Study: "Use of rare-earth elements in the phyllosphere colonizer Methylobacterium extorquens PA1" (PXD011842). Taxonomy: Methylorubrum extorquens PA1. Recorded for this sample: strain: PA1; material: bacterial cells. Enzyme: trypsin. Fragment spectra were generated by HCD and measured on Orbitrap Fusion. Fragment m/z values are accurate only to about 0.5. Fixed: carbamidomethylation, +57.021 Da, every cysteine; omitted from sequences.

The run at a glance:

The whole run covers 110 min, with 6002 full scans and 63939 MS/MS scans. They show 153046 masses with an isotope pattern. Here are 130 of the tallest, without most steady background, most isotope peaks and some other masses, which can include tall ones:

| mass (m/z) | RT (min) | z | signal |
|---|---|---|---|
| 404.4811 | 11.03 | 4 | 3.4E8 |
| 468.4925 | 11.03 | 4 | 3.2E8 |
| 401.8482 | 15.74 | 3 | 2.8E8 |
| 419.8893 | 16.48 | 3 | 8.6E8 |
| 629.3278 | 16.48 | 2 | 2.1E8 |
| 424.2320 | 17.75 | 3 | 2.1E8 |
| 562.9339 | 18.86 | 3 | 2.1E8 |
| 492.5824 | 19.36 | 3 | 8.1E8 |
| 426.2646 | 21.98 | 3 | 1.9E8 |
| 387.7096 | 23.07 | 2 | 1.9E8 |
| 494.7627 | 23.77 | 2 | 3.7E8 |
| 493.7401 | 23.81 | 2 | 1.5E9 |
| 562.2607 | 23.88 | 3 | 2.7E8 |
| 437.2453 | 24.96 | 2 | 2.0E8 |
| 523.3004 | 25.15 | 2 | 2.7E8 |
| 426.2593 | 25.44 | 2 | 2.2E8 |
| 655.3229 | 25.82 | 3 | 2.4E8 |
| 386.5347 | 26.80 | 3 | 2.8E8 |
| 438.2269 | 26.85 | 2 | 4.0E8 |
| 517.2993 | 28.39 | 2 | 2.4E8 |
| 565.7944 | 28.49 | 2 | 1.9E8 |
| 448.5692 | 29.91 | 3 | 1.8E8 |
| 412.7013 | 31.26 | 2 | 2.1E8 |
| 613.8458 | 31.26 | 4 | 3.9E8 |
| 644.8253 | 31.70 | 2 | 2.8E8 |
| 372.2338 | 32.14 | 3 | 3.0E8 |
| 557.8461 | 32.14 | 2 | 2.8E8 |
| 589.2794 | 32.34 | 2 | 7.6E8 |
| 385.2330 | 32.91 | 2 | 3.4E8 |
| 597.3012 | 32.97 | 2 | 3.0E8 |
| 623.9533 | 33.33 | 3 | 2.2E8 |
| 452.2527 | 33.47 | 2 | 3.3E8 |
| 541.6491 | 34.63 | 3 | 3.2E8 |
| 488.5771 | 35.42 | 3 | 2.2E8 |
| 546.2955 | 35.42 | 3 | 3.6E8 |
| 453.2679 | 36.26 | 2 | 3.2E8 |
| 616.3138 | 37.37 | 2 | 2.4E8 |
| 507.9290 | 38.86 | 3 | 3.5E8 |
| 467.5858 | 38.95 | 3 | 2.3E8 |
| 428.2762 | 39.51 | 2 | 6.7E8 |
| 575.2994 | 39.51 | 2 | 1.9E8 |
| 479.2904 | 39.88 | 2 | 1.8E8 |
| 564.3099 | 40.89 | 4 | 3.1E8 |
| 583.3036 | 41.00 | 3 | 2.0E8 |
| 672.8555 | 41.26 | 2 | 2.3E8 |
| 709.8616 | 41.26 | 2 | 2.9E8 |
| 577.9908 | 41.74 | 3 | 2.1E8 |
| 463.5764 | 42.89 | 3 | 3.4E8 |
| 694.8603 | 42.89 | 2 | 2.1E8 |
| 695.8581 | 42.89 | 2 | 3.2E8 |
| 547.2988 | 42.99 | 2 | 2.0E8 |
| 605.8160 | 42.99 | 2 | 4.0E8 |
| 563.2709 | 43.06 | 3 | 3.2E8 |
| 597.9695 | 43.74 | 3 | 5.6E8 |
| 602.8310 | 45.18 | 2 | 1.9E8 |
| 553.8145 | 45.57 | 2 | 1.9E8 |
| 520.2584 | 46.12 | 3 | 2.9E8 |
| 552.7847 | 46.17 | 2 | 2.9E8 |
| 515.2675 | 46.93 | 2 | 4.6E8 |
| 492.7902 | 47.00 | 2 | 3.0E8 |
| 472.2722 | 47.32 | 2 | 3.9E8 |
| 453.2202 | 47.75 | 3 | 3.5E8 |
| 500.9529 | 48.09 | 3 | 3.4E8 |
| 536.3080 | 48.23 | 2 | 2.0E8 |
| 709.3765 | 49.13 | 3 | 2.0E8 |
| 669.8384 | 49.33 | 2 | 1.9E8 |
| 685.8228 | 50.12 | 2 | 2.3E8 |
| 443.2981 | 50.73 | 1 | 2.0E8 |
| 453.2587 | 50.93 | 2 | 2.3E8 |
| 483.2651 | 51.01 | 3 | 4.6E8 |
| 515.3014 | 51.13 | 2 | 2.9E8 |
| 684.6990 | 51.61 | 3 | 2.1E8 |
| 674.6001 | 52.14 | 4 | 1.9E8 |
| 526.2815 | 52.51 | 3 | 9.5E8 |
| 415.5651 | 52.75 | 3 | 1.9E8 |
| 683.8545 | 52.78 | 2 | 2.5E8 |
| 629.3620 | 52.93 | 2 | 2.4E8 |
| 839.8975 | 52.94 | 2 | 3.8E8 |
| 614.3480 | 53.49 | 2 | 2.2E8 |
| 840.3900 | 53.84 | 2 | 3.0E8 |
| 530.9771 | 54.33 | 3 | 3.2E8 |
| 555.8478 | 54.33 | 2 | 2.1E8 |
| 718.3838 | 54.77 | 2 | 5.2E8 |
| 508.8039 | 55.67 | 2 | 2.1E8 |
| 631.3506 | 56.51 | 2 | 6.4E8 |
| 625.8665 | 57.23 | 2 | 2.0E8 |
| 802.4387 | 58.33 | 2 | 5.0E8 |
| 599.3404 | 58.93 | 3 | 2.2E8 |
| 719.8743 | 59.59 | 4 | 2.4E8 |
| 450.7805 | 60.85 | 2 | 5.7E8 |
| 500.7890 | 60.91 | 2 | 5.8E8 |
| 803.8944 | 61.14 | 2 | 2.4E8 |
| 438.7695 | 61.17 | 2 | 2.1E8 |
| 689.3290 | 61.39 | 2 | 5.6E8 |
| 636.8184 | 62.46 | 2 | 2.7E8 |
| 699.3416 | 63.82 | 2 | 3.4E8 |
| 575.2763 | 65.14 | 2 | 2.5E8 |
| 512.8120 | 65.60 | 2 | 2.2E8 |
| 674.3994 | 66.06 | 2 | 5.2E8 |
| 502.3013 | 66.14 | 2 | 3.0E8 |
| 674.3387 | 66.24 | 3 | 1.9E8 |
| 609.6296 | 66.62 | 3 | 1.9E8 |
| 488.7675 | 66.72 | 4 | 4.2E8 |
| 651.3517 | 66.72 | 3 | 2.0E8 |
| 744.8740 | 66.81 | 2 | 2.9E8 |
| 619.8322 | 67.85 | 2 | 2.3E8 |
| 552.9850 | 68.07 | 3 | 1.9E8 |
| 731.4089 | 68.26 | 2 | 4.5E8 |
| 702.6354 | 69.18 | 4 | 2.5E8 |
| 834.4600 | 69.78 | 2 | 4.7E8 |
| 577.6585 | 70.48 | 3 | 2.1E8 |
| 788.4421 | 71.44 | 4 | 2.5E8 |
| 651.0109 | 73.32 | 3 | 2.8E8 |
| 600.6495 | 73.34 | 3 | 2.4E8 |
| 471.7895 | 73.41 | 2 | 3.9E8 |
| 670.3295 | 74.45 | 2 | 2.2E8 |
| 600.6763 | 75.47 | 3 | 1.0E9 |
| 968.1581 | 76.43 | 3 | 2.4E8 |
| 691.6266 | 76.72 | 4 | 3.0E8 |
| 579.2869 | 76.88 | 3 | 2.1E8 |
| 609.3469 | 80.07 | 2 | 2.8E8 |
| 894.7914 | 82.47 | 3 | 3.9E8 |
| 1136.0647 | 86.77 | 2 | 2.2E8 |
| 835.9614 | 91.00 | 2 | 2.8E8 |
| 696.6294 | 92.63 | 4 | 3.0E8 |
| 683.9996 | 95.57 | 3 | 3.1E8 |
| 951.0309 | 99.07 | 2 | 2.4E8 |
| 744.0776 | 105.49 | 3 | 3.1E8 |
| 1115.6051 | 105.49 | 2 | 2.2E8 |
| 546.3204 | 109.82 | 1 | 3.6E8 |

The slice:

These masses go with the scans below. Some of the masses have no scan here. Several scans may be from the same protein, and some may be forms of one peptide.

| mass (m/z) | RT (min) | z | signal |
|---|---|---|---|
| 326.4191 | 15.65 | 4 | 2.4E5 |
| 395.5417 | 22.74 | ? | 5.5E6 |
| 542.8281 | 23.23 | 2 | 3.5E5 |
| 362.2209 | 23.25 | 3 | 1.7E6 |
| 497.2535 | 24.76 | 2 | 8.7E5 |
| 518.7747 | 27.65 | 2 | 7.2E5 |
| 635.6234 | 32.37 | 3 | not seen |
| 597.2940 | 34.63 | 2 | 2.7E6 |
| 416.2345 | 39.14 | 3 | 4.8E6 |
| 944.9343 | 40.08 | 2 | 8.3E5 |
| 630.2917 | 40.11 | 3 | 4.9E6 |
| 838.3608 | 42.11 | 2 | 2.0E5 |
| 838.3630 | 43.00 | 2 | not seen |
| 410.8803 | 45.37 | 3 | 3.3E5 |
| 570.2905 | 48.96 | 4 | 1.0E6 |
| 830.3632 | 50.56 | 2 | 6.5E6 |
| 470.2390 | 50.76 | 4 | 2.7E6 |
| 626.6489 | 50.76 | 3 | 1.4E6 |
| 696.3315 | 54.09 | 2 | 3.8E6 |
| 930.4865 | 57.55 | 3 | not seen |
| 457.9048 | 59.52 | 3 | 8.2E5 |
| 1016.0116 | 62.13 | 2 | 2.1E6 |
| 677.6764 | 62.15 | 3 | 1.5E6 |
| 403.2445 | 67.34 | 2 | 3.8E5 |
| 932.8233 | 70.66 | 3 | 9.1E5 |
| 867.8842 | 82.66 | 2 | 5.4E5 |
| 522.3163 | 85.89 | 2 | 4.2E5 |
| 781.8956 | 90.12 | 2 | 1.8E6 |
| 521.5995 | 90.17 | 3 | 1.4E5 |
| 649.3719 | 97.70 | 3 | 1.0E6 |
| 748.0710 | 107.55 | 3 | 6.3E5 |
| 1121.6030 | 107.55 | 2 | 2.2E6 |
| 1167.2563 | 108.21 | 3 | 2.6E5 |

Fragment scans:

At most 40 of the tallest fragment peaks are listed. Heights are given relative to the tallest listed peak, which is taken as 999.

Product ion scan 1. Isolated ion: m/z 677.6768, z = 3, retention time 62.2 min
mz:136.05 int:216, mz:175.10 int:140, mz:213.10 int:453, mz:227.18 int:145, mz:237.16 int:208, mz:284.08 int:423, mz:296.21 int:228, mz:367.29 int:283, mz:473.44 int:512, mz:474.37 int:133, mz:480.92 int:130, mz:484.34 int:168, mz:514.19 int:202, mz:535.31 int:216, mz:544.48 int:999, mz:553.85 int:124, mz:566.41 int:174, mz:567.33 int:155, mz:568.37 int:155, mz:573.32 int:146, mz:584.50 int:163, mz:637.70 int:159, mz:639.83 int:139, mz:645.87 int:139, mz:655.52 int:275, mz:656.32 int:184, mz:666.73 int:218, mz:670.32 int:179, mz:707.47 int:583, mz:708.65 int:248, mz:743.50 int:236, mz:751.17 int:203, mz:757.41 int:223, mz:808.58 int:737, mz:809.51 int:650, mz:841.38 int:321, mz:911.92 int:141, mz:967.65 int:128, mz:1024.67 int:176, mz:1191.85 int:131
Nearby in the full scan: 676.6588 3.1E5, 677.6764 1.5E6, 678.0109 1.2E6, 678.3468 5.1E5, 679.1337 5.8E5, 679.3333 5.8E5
Match: QALAEAAGEPDAVTYAGLQR, 90%
Ions assigned: 544.48 -> y5, 808.58 -> y7, 707.47 -> y6, 473.44 -> y4, 841.38 -> b9, 367.29 -> b4-NH3, 655.52 -> b7, 708.65 -> y6 13C, 296.21 -> b3-NH3, 136.05 -> imm(Y), 751.17 -> y15-H2O 2+, 566.41 -> b6-H2O, 584.50 -> b6, 175.10 -> y1, 474.37 -> y4 13C, 553.85 -> b12-H2O 2+

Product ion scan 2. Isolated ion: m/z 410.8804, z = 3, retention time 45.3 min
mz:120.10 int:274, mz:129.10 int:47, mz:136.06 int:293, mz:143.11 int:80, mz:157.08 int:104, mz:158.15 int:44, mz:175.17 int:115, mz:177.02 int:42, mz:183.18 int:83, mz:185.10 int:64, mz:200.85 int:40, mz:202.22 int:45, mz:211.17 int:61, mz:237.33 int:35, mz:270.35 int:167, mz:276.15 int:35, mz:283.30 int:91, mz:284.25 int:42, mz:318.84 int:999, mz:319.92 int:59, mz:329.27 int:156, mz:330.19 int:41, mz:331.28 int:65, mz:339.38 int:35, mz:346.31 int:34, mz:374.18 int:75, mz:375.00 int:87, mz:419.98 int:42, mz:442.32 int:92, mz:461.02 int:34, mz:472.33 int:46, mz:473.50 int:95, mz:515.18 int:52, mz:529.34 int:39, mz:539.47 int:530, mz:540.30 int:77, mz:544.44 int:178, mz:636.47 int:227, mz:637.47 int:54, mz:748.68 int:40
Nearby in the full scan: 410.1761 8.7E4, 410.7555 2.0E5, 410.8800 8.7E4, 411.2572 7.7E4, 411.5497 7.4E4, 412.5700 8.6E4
Match: YFGDGFAVAKR, 99%
Ions assigned: 136.06 -> imm(Y), 120.10 -> imm(F), 544.44 -> y5, 175.17 -> y1, 157.08 -> y1-H2O, 473.50 -> y4, 283.30 -> a2, 375.00 -> y7 2+, 237.33 -> y4 2+, 346.31 -> y6 2+, 461.02 -> y9 2+

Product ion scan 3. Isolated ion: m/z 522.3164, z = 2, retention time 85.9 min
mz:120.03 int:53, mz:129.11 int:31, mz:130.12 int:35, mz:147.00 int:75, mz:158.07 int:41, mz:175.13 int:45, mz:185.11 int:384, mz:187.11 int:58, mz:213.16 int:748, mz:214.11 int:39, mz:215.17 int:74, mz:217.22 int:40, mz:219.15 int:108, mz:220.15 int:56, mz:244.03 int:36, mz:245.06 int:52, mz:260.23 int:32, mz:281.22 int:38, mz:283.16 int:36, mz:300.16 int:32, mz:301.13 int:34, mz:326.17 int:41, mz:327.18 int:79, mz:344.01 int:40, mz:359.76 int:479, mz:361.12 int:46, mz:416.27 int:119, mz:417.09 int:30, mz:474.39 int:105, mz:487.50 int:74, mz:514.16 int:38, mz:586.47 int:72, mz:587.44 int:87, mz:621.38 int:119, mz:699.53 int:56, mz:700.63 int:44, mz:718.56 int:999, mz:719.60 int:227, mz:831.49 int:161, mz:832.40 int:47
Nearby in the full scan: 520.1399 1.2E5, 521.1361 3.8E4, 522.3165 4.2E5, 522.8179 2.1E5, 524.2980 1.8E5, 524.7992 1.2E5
Match: LVIPFLGER, 99%
Ions assigned: 718.56 -> y6, 213.16 -> b2, 359.76 -> y6 2+, 185.11 -> a2, 719.60 -> y6 13C, 831.49 -> y7, 416.27 -> y7 2+, 621.38 -> y5, 474.39 -> y4, 120.03 -> imm(F), 832.40 -> y7 13C, 361.12 -> y3, 175.13 -> y1, 326.17 -> b3, 158.07 -> y1-NH3

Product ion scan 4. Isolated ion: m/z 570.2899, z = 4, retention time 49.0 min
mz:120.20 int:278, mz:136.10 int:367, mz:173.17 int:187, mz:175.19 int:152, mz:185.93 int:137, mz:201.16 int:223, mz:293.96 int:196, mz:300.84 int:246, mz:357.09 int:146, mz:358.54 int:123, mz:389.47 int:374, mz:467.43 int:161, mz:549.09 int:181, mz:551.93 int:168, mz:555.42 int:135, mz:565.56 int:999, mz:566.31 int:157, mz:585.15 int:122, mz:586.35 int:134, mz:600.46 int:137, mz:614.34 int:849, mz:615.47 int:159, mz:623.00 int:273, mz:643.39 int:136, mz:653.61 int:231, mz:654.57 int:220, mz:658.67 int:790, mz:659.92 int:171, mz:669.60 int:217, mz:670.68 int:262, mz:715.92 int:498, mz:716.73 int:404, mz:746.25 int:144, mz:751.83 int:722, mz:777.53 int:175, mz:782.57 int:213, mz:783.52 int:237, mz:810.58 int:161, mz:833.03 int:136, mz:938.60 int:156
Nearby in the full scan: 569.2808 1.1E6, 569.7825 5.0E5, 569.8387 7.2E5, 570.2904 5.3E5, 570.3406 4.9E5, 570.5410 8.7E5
Match: AARPAFYADADYRPLPAEGAR, 99%
Ions assigned: 565.56 -> y10 2+, 614.34 -> b6, 658.67 -> y12 2+, 751.83 -> y14 2+, 715.92 -> y13 2+, 389.47 -> b7 2+, 136.10 -> imm(Y), 120.20 -> imm(F), 623.00 -> y11 2+, 300.84 -> y6 2+, 783.52 -> b14 2+, 777.53 -> b7, 810.58 -> y8, 467.43 -> b5, 615.47 -> b6 13C, 175.19 -> y1, 600.46 -> y6, 833.03 -> y15 2+

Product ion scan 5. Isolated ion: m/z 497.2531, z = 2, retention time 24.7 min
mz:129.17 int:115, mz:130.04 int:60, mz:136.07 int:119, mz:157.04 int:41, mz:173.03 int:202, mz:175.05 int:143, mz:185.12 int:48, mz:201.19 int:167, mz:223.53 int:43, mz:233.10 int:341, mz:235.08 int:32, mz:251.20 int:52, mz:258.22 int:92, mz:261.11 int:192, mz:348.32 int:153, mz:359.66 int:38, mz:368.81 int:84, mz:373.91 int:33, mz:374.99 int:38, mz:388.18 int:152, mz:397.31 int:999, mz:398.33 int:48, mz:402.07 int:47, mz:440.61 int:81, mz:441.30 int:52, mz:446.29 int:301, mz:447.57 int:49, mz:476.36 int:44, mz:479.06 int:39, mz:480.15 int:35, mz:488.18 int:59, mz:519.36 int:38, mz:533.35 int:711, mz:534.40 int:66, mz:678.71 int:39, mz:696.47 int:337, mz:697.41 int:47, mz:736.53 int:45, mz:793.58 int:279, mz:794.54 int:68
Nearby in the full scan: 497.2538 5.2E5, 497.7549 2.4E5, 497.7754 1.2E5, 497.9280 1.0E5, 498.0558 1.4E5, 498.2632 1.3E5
Match: ISPYSPSSR, 99%
Ions assigned: 397.31 -> y7 2+, 533.35 -> y5, 696.47 -> y6, 446.29 -> y4, 793.58 -> y7, 201.19 -> b2, 175.05 -> y1, 136.07 -> imm(Y), 258.22 -> y5-H2O 2+, 794.54 -> y7 13C, 534.40 -> y5 13C, 697.41 -> y6 13C

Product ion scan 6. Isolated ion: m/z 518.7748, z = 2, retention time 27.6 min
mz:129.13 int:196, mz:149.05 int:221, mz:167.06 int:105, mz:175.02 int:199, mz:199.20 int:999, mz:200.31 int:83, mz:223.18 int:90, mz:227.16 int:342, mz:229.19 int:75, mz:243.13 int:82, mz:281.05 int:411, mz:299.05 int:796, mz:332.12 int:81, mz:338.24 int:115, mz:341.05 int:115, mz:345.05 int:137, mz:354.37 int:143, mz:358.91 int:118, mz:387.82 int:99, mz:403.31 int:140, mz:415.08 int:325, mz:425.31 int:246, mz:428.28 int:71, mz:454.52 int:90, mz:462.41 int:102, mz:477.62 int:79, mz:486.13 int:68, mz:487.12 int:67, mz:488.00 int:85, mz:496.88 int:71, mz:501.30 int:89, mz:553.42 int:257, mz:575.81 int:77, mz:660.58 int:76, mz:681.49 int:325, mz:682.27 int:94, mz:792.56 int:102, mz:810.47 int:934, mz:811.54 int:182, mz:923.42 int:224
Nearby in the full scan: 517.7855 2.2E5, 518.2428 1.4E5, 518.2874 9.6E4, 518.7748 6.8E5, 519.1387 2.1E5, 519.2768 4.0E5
Match: LLEQQSYR, 99%
Ions assigned: 199.20 -> a2, 810.47 -> y6, 227.16 -> b2, 681.49 -> y5, 553.42 -> y4, 425.31 -> y3, 923.42 -> y7, 175.02 -> y1, 811.54 -> y6 13C, 338.24 -> y2 or b3-H2O, 462.41 -> y7 2+

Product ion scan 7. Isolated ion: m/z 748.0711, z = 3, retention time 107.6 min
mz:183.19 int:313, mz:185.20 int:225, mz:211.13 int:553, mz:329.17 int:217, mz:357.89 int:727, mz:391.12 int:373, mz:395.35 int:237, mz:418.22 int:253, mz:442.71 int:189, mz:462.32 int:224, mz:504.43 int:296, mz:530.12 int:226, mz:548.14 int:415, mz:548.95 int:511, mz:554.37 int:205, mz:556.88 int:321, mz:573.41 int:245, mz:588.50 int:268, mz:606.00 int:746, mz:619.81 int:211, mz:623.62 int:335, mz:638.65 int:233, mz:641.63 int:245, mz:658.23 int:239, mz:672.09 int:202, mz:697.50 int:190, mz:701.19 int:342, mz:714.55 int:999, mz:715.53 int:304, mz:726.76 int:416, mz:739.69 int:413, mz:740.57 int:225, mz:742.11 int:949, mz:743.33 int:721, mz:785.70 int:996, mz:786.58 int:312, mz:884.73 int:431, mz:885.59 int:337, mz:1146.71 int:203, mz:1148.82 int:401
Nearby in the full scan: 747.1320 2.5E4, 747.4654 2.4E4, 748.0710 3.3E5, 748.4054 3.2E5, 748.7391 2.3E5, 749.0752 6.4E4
Match: IAGTVDFLDTDPLVAPLLSER, 90%
Ions assigned: 714.55 -> y6, 785.70 -> y7, 742.11 -> precursor-H2O 3+, 357.89 -> y6 2+, 884.73 -> y8, 548.14 -> y10 2+, 1148.82 -> b11, 391.12 -> y3, 623.62 -> b12 2+, 786.58 -> y7 13C, 715.53 -> y6 13C, 504.43 -> y4, 185.20 -> b2, 697.50 -> y6-NH3

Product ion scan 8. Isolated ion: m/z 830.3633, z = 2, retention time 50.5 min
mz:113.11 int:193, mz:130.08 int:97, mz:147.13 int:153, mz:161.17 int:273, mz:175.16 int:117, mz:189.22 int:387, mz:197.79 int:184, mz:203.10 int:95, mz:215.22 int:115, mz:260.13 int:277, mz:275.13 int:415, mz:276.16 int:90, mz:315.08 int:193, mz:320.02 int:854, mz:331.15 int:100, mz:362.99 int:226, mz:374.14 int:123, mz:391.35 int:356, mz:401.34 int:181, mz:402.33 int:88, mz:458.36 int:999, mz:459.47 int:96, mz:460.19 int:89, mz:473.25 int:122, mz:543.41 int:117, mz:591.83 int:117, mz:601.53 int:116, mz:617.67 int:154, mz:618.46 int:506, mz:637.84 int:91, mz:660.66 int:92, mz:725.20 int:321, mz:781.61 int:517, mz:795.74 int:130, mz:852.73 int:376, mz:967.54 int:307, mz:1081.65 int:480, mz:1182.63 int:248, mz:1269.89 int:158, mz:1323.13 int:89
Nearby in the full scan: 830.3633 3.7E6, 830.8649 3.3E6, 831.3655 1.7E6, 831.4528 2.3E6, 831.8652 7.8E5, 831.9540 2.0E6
Match: GMMASTNDAYCPTLK, 99%
Ions assigned: 458.36 -> y4, 320.02 -> b3, 781.61 -> y6, 618.46 -> y5, 1081.65 -> y9, 189.22 -> b2, 852.73 -> y7, 391.35 -> b4, 967.54 -> y8, 260.13 -> y2, 161.17 -> a2, 1182.63 -> y10, 1269.89 -> y11, 147.13 -> y1, 591.83 -> y10 2+, 601.53 -> y5-NH3, 130.08 -> y1-NH3, 459.47 -> y4 13C, 460.19 -> b5-H2O

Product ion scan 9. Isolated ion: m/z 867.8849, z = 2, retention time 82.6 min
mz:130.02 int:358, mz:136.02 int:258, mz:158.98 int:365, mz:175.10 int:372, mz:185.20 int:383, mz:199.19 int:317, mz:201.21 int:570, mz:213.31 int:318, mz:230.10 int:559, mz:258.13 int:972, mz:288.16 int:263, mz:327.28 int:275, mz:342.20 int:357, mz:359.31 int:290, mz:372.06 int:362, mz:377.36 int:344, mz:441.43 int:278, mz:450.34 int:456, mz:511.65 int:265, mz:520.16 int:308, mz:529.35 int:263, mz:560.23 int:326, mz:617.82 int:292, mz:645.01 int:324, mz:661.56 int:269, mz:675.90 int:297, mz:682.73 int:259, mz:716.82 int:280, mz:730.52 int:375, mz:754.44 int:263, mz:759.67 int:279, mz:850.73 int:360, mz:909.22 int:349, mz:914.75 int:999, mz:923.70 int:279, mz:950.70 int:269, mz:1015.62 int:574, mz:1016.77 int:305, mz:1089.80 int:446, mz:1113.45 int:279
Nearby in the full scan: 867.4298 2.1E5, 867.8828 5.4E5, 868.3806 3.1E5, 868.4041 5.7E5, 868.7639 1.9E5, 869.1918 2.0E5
Match: WATDMDTPYGFQFR, 90%
Ions assigned: 914.75 -> y7, 258.13 -> b2, 1015.62 -> y8, 230.10 -> a2, 450.34 -> y3, 175.10 -> y1, 1016.77 -> y8 13C, 359.31 -> b3, 1113.45 -> y9-NH3, 136.02 -> imm(Y)

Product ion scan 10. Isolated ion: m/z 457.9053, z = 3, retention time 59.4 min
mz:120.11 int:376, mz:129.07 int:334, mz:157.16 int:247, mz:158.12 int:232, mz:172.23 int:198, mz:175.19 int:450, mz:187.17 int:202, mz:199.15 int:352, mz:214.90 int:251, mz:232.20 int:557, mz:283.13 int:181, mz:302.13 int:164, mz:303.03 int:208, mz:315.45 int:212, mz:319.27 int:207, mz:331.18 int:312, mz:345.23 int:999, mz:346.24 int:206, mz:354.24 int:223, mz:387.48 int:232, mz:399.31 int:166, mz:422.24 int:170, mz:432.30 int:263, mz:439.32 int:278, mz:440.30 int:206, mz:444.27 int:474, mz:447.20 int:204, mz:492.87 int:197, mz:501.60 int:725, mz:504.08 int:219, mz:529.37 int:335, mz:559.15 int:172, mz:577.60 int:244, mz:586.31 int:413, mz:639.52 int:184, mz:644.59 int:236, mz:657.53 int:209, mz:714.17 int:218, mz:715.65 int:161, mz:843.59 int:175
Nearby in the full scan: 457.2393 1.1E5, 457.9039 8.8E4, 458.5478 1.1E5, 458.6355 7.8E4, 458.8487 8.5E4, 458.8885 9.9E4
Match: SVHDFAADALLGR, 99%
Ions assigned: 345.23 -> y3, 232.20 -> y2, 175.19 -> y1, 586.31 -> b5, 120.11 -> imm(F), 529.37 -> y5, 439.32 -> b4, 157.16 -> y1-H2O, 187.17 -> b2, 422.24 -> b8 2+

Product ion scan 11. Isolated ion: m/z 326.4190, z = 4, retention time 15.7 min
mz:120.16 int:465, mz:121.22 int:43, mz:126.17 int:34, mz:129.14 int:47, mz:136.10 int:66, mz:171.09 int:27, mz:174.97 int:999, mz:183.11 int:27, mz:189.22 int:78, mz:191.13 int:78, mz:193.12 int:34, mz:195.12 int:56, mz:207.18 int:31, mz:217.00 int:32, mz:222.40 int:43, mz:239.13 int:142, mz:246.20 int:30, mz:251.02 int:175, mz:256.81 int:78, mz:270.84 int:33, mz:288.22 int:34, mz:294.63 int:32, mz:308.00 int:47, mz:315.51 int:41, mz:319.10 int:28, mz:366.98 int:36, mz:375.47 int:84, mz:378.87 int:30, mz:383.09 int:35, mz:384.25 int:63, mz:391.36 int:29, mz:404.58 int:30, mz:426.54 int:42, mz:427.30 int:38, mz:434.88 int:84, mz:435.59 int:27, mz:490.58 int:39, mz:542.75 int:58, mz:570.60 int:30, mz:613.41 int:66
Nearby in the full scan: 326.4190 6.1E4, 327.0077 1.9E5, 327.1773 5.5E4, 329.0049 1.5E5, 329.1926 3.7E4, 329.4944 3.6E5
Match: AFSETHADRIR, 75%
Ions assigned: 174.97 -> y1, 120.16 -> imm(F), 434.88 -> y7 2+, 375.47 -> y6-H2O 2+, 191.13 -> a2, 384.25 -> y6 2+

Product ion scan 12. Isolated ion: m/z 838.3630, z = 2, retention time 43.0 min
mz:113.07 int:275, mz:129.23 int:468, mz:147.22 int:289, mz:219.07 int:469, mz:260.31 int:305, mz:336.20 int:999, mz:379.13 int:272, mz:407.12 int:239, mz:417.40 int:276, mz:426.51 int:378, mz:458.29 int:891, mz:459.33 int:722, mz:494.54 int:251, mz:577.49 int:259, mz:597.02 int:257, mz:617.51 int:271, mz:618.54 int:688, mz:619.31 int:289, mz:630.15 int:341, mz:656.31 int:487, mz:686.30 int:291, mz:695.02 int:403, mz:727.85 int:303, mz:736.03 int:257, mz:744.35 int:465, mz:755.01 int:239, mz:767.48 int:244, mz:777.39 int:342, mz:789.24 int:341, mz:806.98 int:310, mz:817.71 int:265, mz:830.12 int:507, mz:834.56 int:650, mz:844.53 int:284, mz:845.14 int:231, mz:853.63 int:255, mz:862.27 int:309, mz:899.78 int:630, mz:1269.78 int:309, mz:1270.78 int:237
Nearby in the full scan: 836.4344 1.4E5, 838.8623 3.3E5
Compared with scan 8, the neutral mass is about 16.00 Da heavier. The peaks in common include scan 8's y1, y2, y4, y5 and y11. Shifted by that mass: that scan's b3 to 336.20, b4 to 407.12.
Match: GMM(+15.99)ASTNDAYCPTLK, 95%; or GM(+15.99)MASTNDAYCPTLK, 5%
Ions assigned (best match): 336.20 -> b3, 458.29 -> y4, 618.54 -> y5, 129.23 -> y1-H2O, 744.35 -> y13 2+, 1269.78 -> y11, 260.31 -> y2, 147.22 -> y1, 379.13 -> a4, 577.49 -> b6-H2O, 494.54 -> b5, 407.12 -> b4, 1270.78 -> y11 13C

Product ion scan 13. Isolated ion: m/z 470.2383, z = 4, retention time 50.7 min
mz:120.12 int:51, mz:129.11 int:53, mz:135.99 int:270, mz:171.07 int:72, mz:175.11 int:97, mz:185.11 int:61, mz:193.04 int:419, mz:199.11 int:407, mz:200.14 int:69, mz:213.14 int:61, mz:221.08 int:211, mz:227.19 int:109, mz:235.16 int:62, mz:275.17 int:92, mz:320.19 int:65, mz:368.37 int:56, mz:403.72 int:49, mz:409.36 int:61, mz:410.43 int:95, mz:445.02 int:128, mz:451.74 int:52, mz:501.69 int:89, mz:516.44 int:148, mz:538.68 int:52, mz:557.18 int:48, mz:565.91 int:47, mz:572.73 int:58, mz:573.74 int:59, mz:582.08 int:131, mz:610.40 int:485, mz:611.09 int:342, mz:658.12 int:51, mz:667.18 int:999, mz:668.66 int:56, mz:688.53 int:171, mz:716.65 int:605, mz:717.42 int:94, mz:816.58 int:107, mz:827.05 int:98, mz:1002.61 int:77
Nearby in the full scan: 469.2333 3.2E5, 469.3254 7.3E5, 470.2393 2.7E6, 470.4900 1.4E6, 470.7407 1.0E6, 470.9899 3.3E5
Match: ILGYVLGCGEKGDGFHR, 99%
Ions assigned: 667.18 -> y12 2+, 716.65 -> y13 2+ or b7, 610.40 -> y11 2+, 199.11 -> a2, 135.99 -> imm(Y), 688.53 -> y6, 516.44 -> y4, 582.08 -> y10 2+, 445.02 -> y12 3+, 227.19 -> b2, 816.58 -> y7, 175.11 -> y1, 501.69 -> y9 2+, 1002.61 -> y9, 120.12 -> imm(F), 658.12 -> y12-H2O 2+

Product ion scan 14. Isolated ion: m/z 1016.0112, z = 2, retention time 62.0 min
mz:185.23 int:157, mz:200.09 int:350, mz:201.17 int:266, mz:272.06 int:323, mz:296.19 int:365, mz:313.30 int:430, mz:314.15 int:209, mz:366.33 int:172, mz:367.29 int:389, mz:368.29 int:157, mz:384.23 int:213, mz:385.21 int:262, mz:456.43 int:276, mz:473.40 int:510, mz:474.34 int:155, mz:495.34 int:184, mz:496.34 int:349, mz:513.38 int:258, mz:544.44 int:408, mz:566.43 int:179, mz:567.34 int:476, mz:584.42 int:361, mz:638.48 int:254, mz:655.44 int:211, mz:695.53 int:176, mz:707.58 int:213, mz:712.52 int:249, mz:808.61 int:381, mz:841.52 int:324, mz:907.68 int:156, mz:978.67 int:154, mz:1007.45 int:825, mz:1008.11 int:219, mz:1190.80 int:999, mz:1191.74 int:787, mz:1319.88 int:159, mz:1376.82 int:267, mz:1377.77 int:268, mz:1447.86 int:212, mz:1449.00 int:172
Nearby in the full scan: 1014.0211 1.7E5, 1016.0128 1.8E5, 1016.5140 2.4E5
Same neutral mass as scan 1, at another charge and at about the same time. Recurring here: that scan's b6, b7, b9, y4, y5, y6 and y7.
Match: QALAEAAGEPDAVTYAGLQR, 99%
Ions assigned: 1190.80 -> y11, 1007.45 -> precursor-H2O 2+, 1191.74 -> y11 13C, 473.40 -> y4, 567.34 -> b6-NH3, 313.30 -> b3, 544.44 -> y5, 367.29 -> b4-NH3, 808.61 -> y7, 296.19 -> b3-NH3, 584.42 -> b6, 200.09 -> b2, 496.34 -> b5-NH3, 841.52 -> b9, 456.43 -> y4-NH3, 1377.77 -> y13 13C, 1376.82 -> y13, 513.38 -> b5, 638.48 -> b7-NH3, 712.52 -> b8, 384.23 -> b4, 707.58 -> y6, 1447.86 -> y14, 655.44 -> b7, 495.34 -> b5-H2O, 566.43 -> b6-H2O, 695.53 -> b8-NH3, 1449.00 -> y14 13C, 366.33 -> b4-H2O, 1319.88 -> y12, 907.68 -> y8, 474.34 -> y4 13C, 978.67 -> y9

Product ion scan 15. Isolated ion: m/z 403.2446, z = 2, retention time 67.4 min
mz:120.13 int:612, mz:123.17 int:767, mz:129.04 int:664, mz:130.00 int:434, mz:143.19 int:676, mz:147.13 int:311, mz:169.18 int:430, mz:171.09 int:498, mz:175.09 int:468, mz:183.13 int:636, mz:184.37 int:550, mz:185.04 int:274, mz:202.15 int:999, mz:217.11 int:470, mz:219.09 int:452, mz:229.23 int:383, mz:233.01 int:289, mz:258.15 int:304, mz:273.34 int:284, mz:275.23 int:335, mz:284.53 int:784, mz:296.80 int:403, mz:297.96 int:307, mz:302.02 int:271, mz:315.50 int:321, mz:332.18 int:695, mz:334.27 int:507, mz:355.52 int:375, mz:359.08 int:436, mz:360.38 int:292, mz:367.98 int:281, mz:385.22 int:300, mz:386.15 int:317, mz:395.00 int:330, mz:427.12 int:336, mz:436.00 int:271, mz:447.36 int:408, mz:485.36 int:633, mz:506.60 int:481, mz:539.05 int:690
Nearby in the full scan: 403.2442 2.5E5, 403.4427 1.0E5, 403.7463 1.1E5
Match: no reliable match

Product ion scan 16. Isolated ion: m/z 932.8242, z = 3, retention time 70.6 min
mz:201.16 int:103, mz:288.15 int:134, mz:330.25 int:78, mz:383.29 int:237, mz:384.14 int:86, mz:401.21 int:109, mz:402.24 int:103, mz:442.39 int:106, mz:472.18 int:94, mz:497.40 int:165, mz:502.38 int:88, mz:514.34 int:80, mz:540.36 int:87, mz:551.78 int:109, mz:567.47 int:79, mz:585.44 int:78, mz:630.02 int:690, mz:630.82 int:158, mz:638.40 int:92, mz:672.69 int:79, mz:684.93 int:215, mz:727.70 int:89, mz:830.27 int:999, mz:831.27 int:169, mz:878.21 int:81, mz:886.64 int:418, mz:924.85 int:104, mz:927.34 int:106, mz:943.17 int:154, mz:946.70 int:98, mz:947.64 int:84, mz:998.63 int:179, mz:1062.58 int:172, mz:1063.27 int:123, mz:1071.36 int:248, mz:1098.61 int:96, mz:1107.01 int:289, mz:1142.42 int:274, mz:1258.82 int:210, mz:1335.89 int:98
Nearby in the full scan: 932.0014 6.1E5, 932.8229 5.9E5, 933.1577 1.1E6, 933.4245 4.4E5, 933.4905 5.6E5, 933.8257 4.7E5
Match: LSEALAAQQLLPSSEPPEHAPLEAAAR, 90%
Ions assigned: 830.27 -> y16 2+, 630.02 -> y12 2+, 886.64 -> y17 2+, 1107.01 -> y21 2+, 1142.42 -> y22 2+, 1071.36 -> y20 2+, 383.29 -> b4-H2O, 1258.82 -> y12, 943.17 -> y18 2+, 401.21 -> b4, 201.16 -> b2, 638.40 -> b7-H2O, 384.14 -> b4-H2O 13C, 514.34 -> b5, 567.47 -> b6-H2O, 330.25 -> b3, 585.44 -> b6

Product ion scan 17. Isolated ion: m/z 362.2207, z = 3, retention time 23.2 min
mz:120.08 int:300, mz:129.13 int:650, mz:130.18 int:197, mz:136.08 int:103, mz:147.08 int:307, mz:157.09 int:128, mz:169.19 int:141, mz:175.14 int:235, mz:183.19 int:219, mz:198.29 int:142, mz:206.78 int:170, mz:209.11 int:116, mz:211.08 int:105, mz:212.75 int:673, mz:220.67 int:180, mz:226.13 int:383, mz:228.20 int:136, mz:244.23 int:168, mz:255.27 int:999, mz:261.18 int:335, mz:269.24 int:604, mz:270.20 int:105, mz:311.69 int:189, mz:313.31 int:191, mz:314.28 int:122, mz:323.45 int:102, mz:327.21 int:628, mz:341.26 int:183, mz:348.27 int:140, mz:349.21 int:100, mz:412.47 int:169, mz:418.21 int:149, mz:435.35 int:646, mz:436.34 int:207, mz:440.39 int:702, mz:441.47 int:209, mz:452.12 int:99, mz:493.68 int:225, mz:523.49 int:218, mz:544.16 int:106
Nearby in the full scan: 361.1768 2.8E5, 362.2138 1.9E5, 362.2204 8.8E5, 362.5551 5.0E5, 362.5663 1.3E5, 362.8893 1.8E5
Match: VARLPISSNK, 99%
Ions assigned: 440.39 -> b4, 129.13 -> y1-H2O, 435.35 -> y4, 327.21 -> b3, 269.24 -> b5 2+, 261.18 -> y2, 147.08 -> y1, 441.47 -> b4 13C, 436.34 -> y4 13C, 220.67 -> b4 2+, 418.21 -> y4-NH3, 348.27 -> y3, 323.45 -> y6 2+

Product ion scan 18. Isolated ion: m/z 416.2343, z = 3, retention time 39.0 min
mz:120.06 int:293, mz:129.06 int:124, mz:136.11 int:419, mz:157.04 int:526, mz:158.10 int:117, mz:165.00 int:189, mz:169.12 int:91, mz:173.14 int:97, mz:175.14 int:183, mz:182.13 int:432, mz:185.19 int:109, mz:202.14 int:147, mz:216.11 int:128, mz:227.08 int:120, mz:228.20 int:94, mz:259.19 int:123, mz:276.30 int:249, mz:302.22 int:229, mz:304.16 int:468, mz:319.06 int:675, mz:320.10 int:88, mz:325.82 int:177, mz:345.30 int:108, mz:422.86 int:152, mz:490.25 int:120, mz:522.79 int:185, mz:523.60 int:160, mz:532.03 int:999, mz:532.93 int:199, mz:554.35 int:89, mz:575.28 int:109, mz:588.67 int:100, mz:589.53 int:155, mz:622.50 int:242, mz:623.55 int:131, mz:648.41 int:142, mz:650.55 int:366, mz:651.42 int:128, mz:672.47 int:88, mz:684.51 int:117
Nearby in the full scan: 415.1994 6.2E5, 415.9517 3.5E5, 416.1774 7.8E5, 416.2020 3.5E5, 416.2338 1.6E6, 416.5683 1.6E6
Match: AISRFPTEGLR, 99%
Ions assigned: 532.03 -> y9 2+, 157.04 -> a2 or y1-H2O, 120.06 -> imm(F), 175.14 -> y1, 185.19 -> b2, 575.28 -> y5 or b5, 345.30 -> y3, 588.67 -> y10 2+, 173.14 -> y3 2+, 672.47 -> b6 or y6

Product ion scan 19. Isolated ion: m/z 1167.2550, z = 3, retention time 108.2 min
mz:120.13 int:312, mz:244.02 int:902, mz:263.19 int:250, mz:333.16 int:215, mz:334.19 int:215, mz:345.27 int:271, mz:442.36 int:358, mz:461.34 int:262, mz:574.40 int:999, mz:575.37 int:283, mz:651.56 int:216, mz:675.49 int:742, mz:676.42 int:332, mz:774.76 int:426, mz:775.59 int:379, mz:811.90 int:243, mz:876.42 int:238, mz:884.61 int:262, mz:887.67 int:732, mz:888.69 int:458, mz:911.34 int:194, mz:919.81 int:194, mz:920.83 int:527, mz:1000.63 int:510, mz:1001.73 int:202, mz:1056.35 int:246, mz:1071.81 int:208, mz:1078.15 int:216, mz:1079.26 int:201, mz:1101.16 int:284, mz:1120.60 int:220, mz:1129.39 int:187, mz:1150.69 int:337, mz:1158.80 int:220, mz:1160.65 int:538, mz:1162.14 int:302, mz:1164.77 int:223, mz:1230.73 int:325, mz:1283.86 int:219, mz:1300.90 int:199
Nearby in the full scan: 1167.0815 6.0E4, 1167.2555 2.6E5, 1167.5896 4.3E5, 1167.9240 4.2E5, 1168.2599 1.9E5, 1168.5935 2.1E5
Match: SDFTLNGIKVEDTFAEAFDVAGTAIIVTNDTPK, 90%
Ions assigned: 574.40 -> y5, 244.02 -> y2, 675.49 -> y6, 887.67 -> y8, 1000.63 -> y9, 888.69 -> y8 13C, 774.76 -> y7, 676.42 -> y6 13C, 120.13 -> imm(F), 575.37 -> y5 13C, 345.27 -> y3, 884.61 -> b16 2+, 1164.77 -> b22 2+, 1283.86 -> y13-NH3, 1071.81 -> y10, 1001.73 -> y9 13C, 1300.90 -> y13, 919.81 -> b17 2+

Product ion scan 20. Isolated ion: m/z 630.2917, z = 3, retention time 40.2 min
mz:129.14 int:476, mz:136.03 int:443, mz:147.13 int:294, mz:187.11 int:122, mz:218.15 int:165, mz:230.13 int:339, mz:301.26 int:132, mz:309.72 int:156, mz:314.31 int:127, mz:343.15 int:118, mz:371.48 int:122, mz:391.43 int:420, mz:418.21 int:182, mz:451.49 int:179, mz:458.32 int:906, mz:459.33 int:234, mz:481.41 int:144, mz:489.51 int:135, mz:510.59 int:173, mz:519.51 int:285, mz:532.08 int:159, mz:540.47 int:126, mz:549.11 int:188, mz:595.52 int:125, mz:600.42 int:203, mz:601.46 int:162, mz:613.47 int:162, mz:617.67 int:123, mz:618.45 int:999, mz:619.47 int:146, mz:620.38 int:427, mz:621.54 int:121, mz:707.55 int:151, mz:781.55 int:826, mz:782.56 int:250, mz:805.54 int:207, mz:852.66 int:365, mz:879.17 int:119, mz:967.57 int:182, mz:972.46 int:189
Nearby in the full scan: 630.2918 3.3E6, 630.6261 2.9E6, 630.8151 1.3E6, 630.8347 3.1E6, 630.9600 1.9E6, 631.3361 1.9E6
Compared with scan 8, this peptide measures about 229.14 Da heavier. Shared peaks include that scan's y1, y4, y5, y6, y7 and y8. Moved by the same mass: scan 8's b2 to 418.21 (b4 here), b3 to 549.11 (b5 here), b4 to 620.38 (b6 here).
Match: TKGMMASTNDAYCPTLK, 99%
Ions assigned: 618.45 -> y5, 458.32 -> y4, 781.55 -> y6, 129.14 -> y1-H2O, 136.03 -> imm(Y), 620.38 -> b6, 391.43 -> y6 2+, 852.66 -> y7, 230.13 -> b2, 147.13 -> y1, 519.51 -> b10 2+, 782.56 -> y6 13C, 459.33 -> y4 13C, 600.42 -> y5-H2O, 549.11 -> b5, 418.21 -> b4, 967.57 -> y8, 309.72 -> y5 2+, 707.55 -> b7 or b13-H2O 2+, 619.47 -> y5 13C, 621.54 -> b6 13C

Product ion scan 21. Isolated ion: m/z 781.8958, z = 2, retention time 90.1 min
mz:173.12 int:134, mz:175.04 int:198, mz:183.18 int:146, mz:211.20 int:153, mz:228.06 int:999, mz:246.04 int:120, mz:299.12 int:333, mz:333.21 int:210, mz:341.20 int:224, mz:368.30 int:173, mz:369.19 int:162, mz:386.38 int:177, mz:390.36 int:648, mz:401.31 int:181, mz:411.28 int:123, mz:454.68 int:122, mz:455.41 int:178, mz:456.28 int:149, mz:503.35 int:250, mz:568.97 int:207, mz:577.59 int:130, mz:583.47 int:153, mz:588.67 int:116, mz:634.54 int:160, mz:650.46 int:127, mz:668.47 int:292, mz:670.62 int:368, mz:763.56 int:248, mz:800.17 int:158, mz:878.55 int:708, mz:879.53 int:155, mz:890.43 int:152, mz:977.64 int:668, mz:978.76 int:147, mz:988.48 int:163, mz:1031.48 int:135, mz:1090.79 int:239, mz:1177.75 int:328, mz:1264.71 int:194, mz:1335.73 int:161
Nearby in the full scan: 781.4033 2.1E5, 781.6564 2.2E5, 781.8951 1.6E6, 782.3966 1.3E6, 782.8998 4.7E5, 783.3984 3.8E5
Match: LNASSLVDEMLGSAR, 99%
Ions assigned: 228.06 -> b2, 878.55 -> y8, 977.64 -> y9, 390.36 -> y4, 299.12 -> b3, 1177.75 -> y11, 668.47 -> b7-NH3 or y13 2+, 503.35 -> y5, 763.56 -> y7, 1090.79 -> y10, 333.21 -> y3, 175.04 -> y1, 1264.71 -> y12, 455.41 -> b5-H2O, 386.38 -> b4, 368.30 -> b4-H2O, 1335.73 -> y13, 634.54 -> y6, 879.53 -> y8 13C, 211.20 -> b2-NH3, 978.76 -> y9 13C, 246.04 -> y2

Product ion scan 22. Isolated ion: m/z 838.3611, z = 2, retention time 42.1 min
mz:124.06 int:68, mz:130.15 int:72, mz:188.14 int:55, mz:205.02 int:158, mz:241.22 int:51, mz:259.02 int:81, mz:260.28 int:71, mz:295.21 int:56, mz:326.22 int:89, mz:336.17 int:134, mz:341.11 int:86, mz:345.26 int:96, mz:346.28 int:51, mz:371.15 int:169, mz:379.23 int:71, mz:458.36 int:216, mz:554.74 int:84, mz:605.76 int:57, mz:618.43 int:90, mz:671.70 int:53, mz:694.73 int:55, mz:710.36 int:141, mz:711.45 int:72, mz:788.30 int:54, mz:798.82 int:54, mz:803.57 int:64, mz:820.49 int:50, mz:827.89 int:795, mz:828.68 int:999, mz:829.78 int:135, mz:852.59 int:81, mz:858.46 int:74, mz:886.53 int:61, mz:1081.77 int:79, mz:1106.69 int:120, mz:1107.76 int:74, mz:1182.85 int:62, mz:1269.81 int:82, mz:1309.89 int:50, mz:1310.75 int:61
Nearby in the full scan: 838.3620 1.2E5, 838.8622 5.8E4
Same precursor as scan 12. A modification may sit on another residue here, which would move the fragments between the two sites. The peaks in common include scan 12's b3, y2, y4, y5 and y11.
Match: GM(+15.99)MASTNDAYCPTLK, 98%
Ions assigned: 458.36 -> y4, 205.02 -> b2, 336.17 -> b3, 618.43 -> y5, 1269.81 -> y11, 852.59 -> y7, 1081.77 -> y9, 130.15 -> y1-NH3, 260.28 -> y2, 379.23 -> a4, 1182.85 -> y10, 188.14 -> b2-NH3

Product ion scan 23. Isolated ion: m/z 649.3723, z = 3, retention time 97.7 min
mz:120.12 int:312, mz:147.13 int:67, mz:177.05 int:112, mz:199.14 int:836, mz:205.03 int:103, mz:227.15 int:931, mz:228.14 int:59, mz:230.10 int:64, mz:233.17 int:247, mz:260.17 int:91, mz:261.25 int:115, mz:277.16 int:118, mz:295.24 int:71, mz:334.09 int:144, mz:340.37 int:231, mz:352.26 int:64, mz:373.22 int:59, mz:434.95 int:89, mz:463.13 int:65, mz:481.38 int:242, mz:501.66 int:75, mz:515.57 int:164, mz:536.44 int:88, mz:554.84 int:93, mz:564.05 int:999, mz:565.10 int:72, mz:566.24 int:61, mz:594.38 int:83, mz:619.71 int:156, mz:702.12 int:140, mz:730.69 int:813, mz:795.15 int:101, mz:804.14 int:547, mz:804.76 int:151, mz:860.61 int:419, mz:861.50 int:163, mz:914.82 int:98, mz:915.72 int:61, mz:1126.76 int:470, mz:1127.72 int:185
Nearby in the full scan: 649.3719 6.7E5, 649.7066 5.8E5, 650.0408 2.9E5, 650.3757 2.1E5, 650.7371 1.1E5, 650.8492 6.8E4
Match: ILLFGFEPN(+0.98)GLKDQLLK, 80%; or ILLFGFEPNGLKDQ(+0.98)LLK, 5%
Ions assigned (best match): 564.05 -> y10 2+, 227.15 -> b2, 199.14 -> a2, 730.69 -> y13 2+, 804.14 -> y14 2+, 1126.76 -> y10, 860.61 -> y15 2+, 120.12 -> imm(F), 340.37 -> b3, 1127.72 -> y10 13C, 515.57 -> y9 2+, 619.71 -> y11-H2O 2+, 702.12 -> y12 2+, 795.15 -> y14-H2O 2+, 914.82 -> y8, 554.84 -> y10-H2O 2+, 260.17 -> y2, 536.44 -> b10-H2O 2+ or y14 3+, 501.66 -> y4, 147.13 -> y1, 915.72 -> y8 13C, 373.22 -> y3

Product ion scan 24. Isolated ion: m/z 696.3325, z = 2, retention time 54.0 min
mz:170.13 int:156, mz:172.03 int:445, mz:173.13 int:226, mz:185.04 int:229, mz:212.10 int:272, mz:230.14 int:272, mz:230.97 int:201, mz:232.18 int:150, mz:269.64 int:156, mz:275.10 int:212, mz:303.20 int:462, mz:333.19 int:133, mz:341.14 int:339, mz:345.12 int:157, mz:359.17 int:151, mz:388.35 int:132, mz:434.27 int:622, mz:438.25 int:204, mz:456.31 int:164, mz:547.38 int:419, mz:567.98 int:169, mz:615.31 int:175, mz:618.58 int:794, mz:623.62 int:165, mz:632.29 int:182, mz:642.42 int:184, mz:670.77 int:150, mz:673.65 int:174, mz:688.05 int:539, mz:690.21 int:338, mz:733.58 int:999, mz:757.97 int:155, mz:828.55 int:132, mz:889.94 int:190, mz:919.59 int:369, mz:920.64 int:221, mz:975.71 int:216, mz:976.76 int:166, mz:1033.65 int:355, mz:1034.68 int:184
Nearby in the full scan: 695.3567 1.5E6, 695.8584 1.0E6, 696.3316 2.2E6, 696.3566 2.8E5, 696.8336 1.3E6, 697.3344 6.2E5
Match: GATENWDALTTGR, 99%
Ions assigned: 733.58 -> y7, 618.58 -> y6, 434.27 -> y4, 547.38 -> y5, 919.59 -> y8, 1033.65 -> y9, 341.14 -> b4-H2O, 230.14 -> b3, 212.10 -> b3-H2O, 920.64 -> y8 13C, 1034.68 -> y9 13C, 642.42 -> b6-NH3, 456.31 -> b5-NH3, 359.17 -> b4, 333.19 -> y3, 828.55 -> b8-NH3

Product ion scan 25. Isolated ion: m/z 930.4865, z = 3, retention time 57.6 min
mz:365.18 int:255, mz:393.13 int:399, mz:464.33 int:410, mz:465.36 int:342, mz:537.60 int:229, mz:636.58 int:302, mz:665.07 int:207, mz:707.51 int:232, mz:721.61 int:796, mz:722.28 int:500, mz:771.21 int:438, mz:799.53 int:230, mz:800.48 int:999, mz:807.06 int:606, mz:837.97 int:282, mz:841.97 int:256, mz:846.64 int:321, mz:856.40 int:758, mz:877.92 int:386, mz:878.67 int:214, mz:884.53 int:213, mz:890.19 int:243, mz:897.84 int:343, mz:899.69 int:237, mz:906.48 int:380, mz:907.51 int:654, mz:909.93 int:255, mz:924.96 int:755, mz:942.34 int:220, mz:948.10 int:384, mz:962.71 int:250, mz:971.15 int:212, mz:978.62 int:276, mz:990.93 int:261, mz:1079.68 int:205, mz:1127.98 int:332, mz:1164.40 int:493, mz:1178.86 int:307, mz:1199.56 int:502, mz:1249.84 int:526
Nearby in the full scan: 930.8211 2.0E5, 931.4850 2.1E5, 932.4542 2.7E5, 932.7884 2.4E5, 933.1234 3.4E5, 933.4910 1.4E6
Match: AALHAATEIGAQHGLVAVTAGNYGGNLGR, 90%
Ions assigned: 721.61 -> b15 2+, 856.40 -> b18 2+, 924.96 -> precursor-H2O 3+, 907.51 -> y9, 1249.84 -> y13, 1199.56 -> y25 2+, 771.21 -> b16 2+, 464.33 -> b5, 906.48 -> b19 2+, 1127.98 -> y23 2+, 1178.86 -> y12, 636.58 -> b7 or b13 2+, 978.62 -> y10, 942.34 -> b20 2+, 878.67 -> b9, 665.07 -> b14 2+, 1079.68 -> y11

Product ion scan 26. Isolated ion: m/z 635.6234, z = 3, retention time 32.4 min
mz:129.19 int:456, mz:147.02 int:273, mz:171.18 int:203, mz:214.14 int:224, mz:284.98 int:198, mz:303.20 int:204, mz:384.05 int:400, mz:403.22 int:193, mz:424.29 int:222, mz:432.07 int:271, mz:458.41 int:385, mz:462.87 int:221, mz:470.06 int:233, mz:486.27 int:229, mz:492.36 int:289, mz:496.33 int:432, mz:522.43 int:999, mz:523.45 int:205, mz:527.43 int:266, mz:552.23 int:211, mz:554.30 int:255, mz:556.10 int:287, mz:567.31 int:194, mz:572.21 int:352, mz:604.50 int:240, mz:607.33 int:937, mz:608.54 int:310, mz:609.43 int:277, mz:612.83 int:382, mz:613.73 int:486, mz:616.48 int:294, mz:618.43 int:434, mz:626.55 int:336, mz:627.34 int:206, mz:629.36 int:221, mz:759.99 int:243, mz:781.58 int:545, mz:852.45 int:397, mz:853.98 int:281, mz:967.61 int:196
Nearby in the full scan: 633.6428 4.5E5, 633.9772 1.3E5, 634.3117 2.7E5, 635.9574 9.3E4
Against scan 20, the neutral mass is about 16.00 Da heavier. Shared peaks include scan 20's y1, y4, y5, y6, y7 and y8. Shifted by that mass, divided by the ion's charge: that scan's b10 2+ to 527.43.
Match: TKGMM(+15.99)ASTNDAYCPTLK, 50%; or TKGM(+15.99)MASTNDAYCPTLK, 35%
Ions assigned (best match): 781.58 -> y6, 129.19 -> y1-H2O, 618.43 -> y5, 852.45 -> y7, 458.41 -> y4, 147.02 -> y1, 527.43 -> b10 2+, 470.06 -> b9 2+, 967.61 -> y8

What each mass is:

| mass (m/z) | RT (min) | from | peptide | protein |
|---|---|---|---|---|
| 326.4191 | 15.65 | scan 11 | AFSETHADRIR (uncertain) | 4-alpha-glucanotransferase (A0A2N9AQS8), if the peptide is right |
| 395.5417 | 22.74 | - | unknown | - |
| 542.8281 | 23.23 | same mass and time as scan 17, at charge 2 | VARLPISSNK | Beta-ketoacyl-ACP synthase (A0AAX3WGY1) |
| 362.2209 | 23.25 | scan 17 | VARLPISSNK | Beta-ketoacyl-ACP synthase (A0AAX3WGY1) |
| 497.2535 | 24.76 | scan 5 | ISPYSPSSR | 4-alpha-glucanotransferase (A0A2N9AQS8) |
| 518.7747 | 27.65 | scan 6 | LLEQQSYR | 4-alpha-glucanotransferase (A0A2N9AQS8) |
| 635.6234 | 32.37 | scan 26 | TKGMM(+15.99)ASTNDAYCPTLK (site uncertain) | ffsA |
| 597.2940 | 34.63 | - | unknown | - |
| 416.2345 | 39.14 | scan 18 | AISRFPTEGLR | Beta-ketoacyl-ACP synthase (A0AAX3WGY1) |
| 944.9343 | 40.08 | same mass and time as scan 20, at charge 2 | TKGMMASTNDAYCPTLK | ffsA |
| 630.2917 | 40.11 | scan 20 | TKGMMASTNDAYCPTLK | ffsA |
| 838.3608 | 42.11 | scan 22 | GM(+15.99)MASTNDAYCPTLK | ffsA |
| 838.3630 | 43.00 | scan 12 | GMM(+15.99)ASTNDAYCPTLK (site uncertain) | ffsA |
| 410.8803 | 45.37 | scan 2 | YFGDGFAVAKR | ffsA |
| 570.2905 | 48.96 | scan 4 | AARPAFYADADYRPLPAEGAR | 4-alpha-glucanotransferase (A0A2N9AQS8) |
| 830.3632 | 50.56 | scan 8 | GMMASTNDAYCPTLK | ffsA |
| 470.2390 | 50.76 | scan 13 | ILGYVLGCGEKGDGFHR | Beta-ketoacyl-ACP synthase (A0AAX3WGY1) |
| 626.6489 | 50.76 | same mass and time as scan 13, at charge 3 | ILGYVLGCGEKGDGFHR | Beta-ketoacyl-ACP synthase (A0AAX3WGY1) |
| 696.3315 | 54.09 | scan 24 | GATENWDALTTGR | Beta-ketoacyl-ACP synthase (A0AAX3WGY1) |
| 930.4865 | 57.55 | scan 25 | AALHAATEIGAQHGLVAVTAGNYGGNLGR | ffsA |
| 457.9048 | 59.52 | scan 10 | SVHDFAADALLGR | 4-alpha-glucanotransferase (A0A2N9AQS8) |
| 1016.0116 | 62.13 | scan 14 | QALAEAAGEPDAVTYAGLQR | Beta-ketoacyl-ACP synthase (A0AAX3WGY1) |
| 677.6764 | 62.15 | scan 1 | QALAEAAGEPDAVTYAGLQR | Beta-ketoacyl-ACP synthase (A0AAX3WGY1) |
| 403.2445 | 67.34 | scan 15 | unknown | - |
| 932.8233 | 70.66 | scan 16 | LSEALAAQQLLPSSEPPEHAPLEAAAR | 4-alpha-glucanotransferase (A0A2N9AQS8) |
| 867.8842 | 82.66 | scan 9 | WATDMDTPYGFQFR | 4-alpha-glucanotransferase (A0A2N9AQS8) |
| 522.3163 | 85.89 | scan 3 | LVIPFLGER | 4-alpha-glucanotransferase (A0A2N9AQS8) |
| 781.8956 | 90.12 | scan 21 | LNASSLVDEMLGSAR | DUF3618 domain-containing protein (A0A1S1PBI9) |
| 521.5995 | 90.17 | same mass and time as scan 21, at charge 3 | LNASSLVDEMLGSAR | DUF3618 domain-containing protein (A0A1S1PBI9) |
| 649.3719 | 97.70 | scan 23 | ILLFGFEPN(+0.98)GLKDQLLK (site uncertain) | ffsA |
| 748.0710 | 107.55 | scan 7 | IAGTVDFLDTDPLVAPLLSER | Beta-ketoacyl-ACP synthase (A0AAX3WGY1) |
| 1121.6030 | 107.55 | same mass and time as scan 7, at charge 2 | IAGTVDFLDTDPLVAPLLSER | Beta-ketoacyl-ACP synthase (A0AAX3WGY1) |
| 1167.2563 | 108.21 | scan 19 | SDFTLNGIKVEDTFAEAFDVAGTAIIVTNDTPK | ffsA |

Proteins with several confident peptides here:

- Scans 1, 7, 13, 14, 17, 18 and 24: 6 peptides of Beta-ketoacyl-ACP synthase (KEC54_26085, A0AAX3WGY1, Methylorubrum extorquens). These scans cover residues 32-44, 49-59, 62-82, 120-139, 269-285 and 342-351 of its 428 residues.
- Scans 2, 8, 12, 19, 20, 22, 23, 25 and 26: 6 peptides of Formylmethanofuran--tetrahydromethanopterin formyltransferase (ffsA, A0ABF7PFI7, Methylorubrum extorquens). These scans cover residues 2-34, 77-93, 125-135, 220-236 and 269-297 of its 311 residues.
- Scans 3, 4, 5, 6, 9, 10 and 16: 7 peptides of 4-alpha-glucanotransferase (TK0001_3086, A0A2N9AQS8, Methylorubrum extorquens). These scans cover residues 226-234, 611-637, 845-853, 982-989, 1117-1130, 1222-1234 and 1538-1558 of its 1646 residues. Scan 11 may belong here too.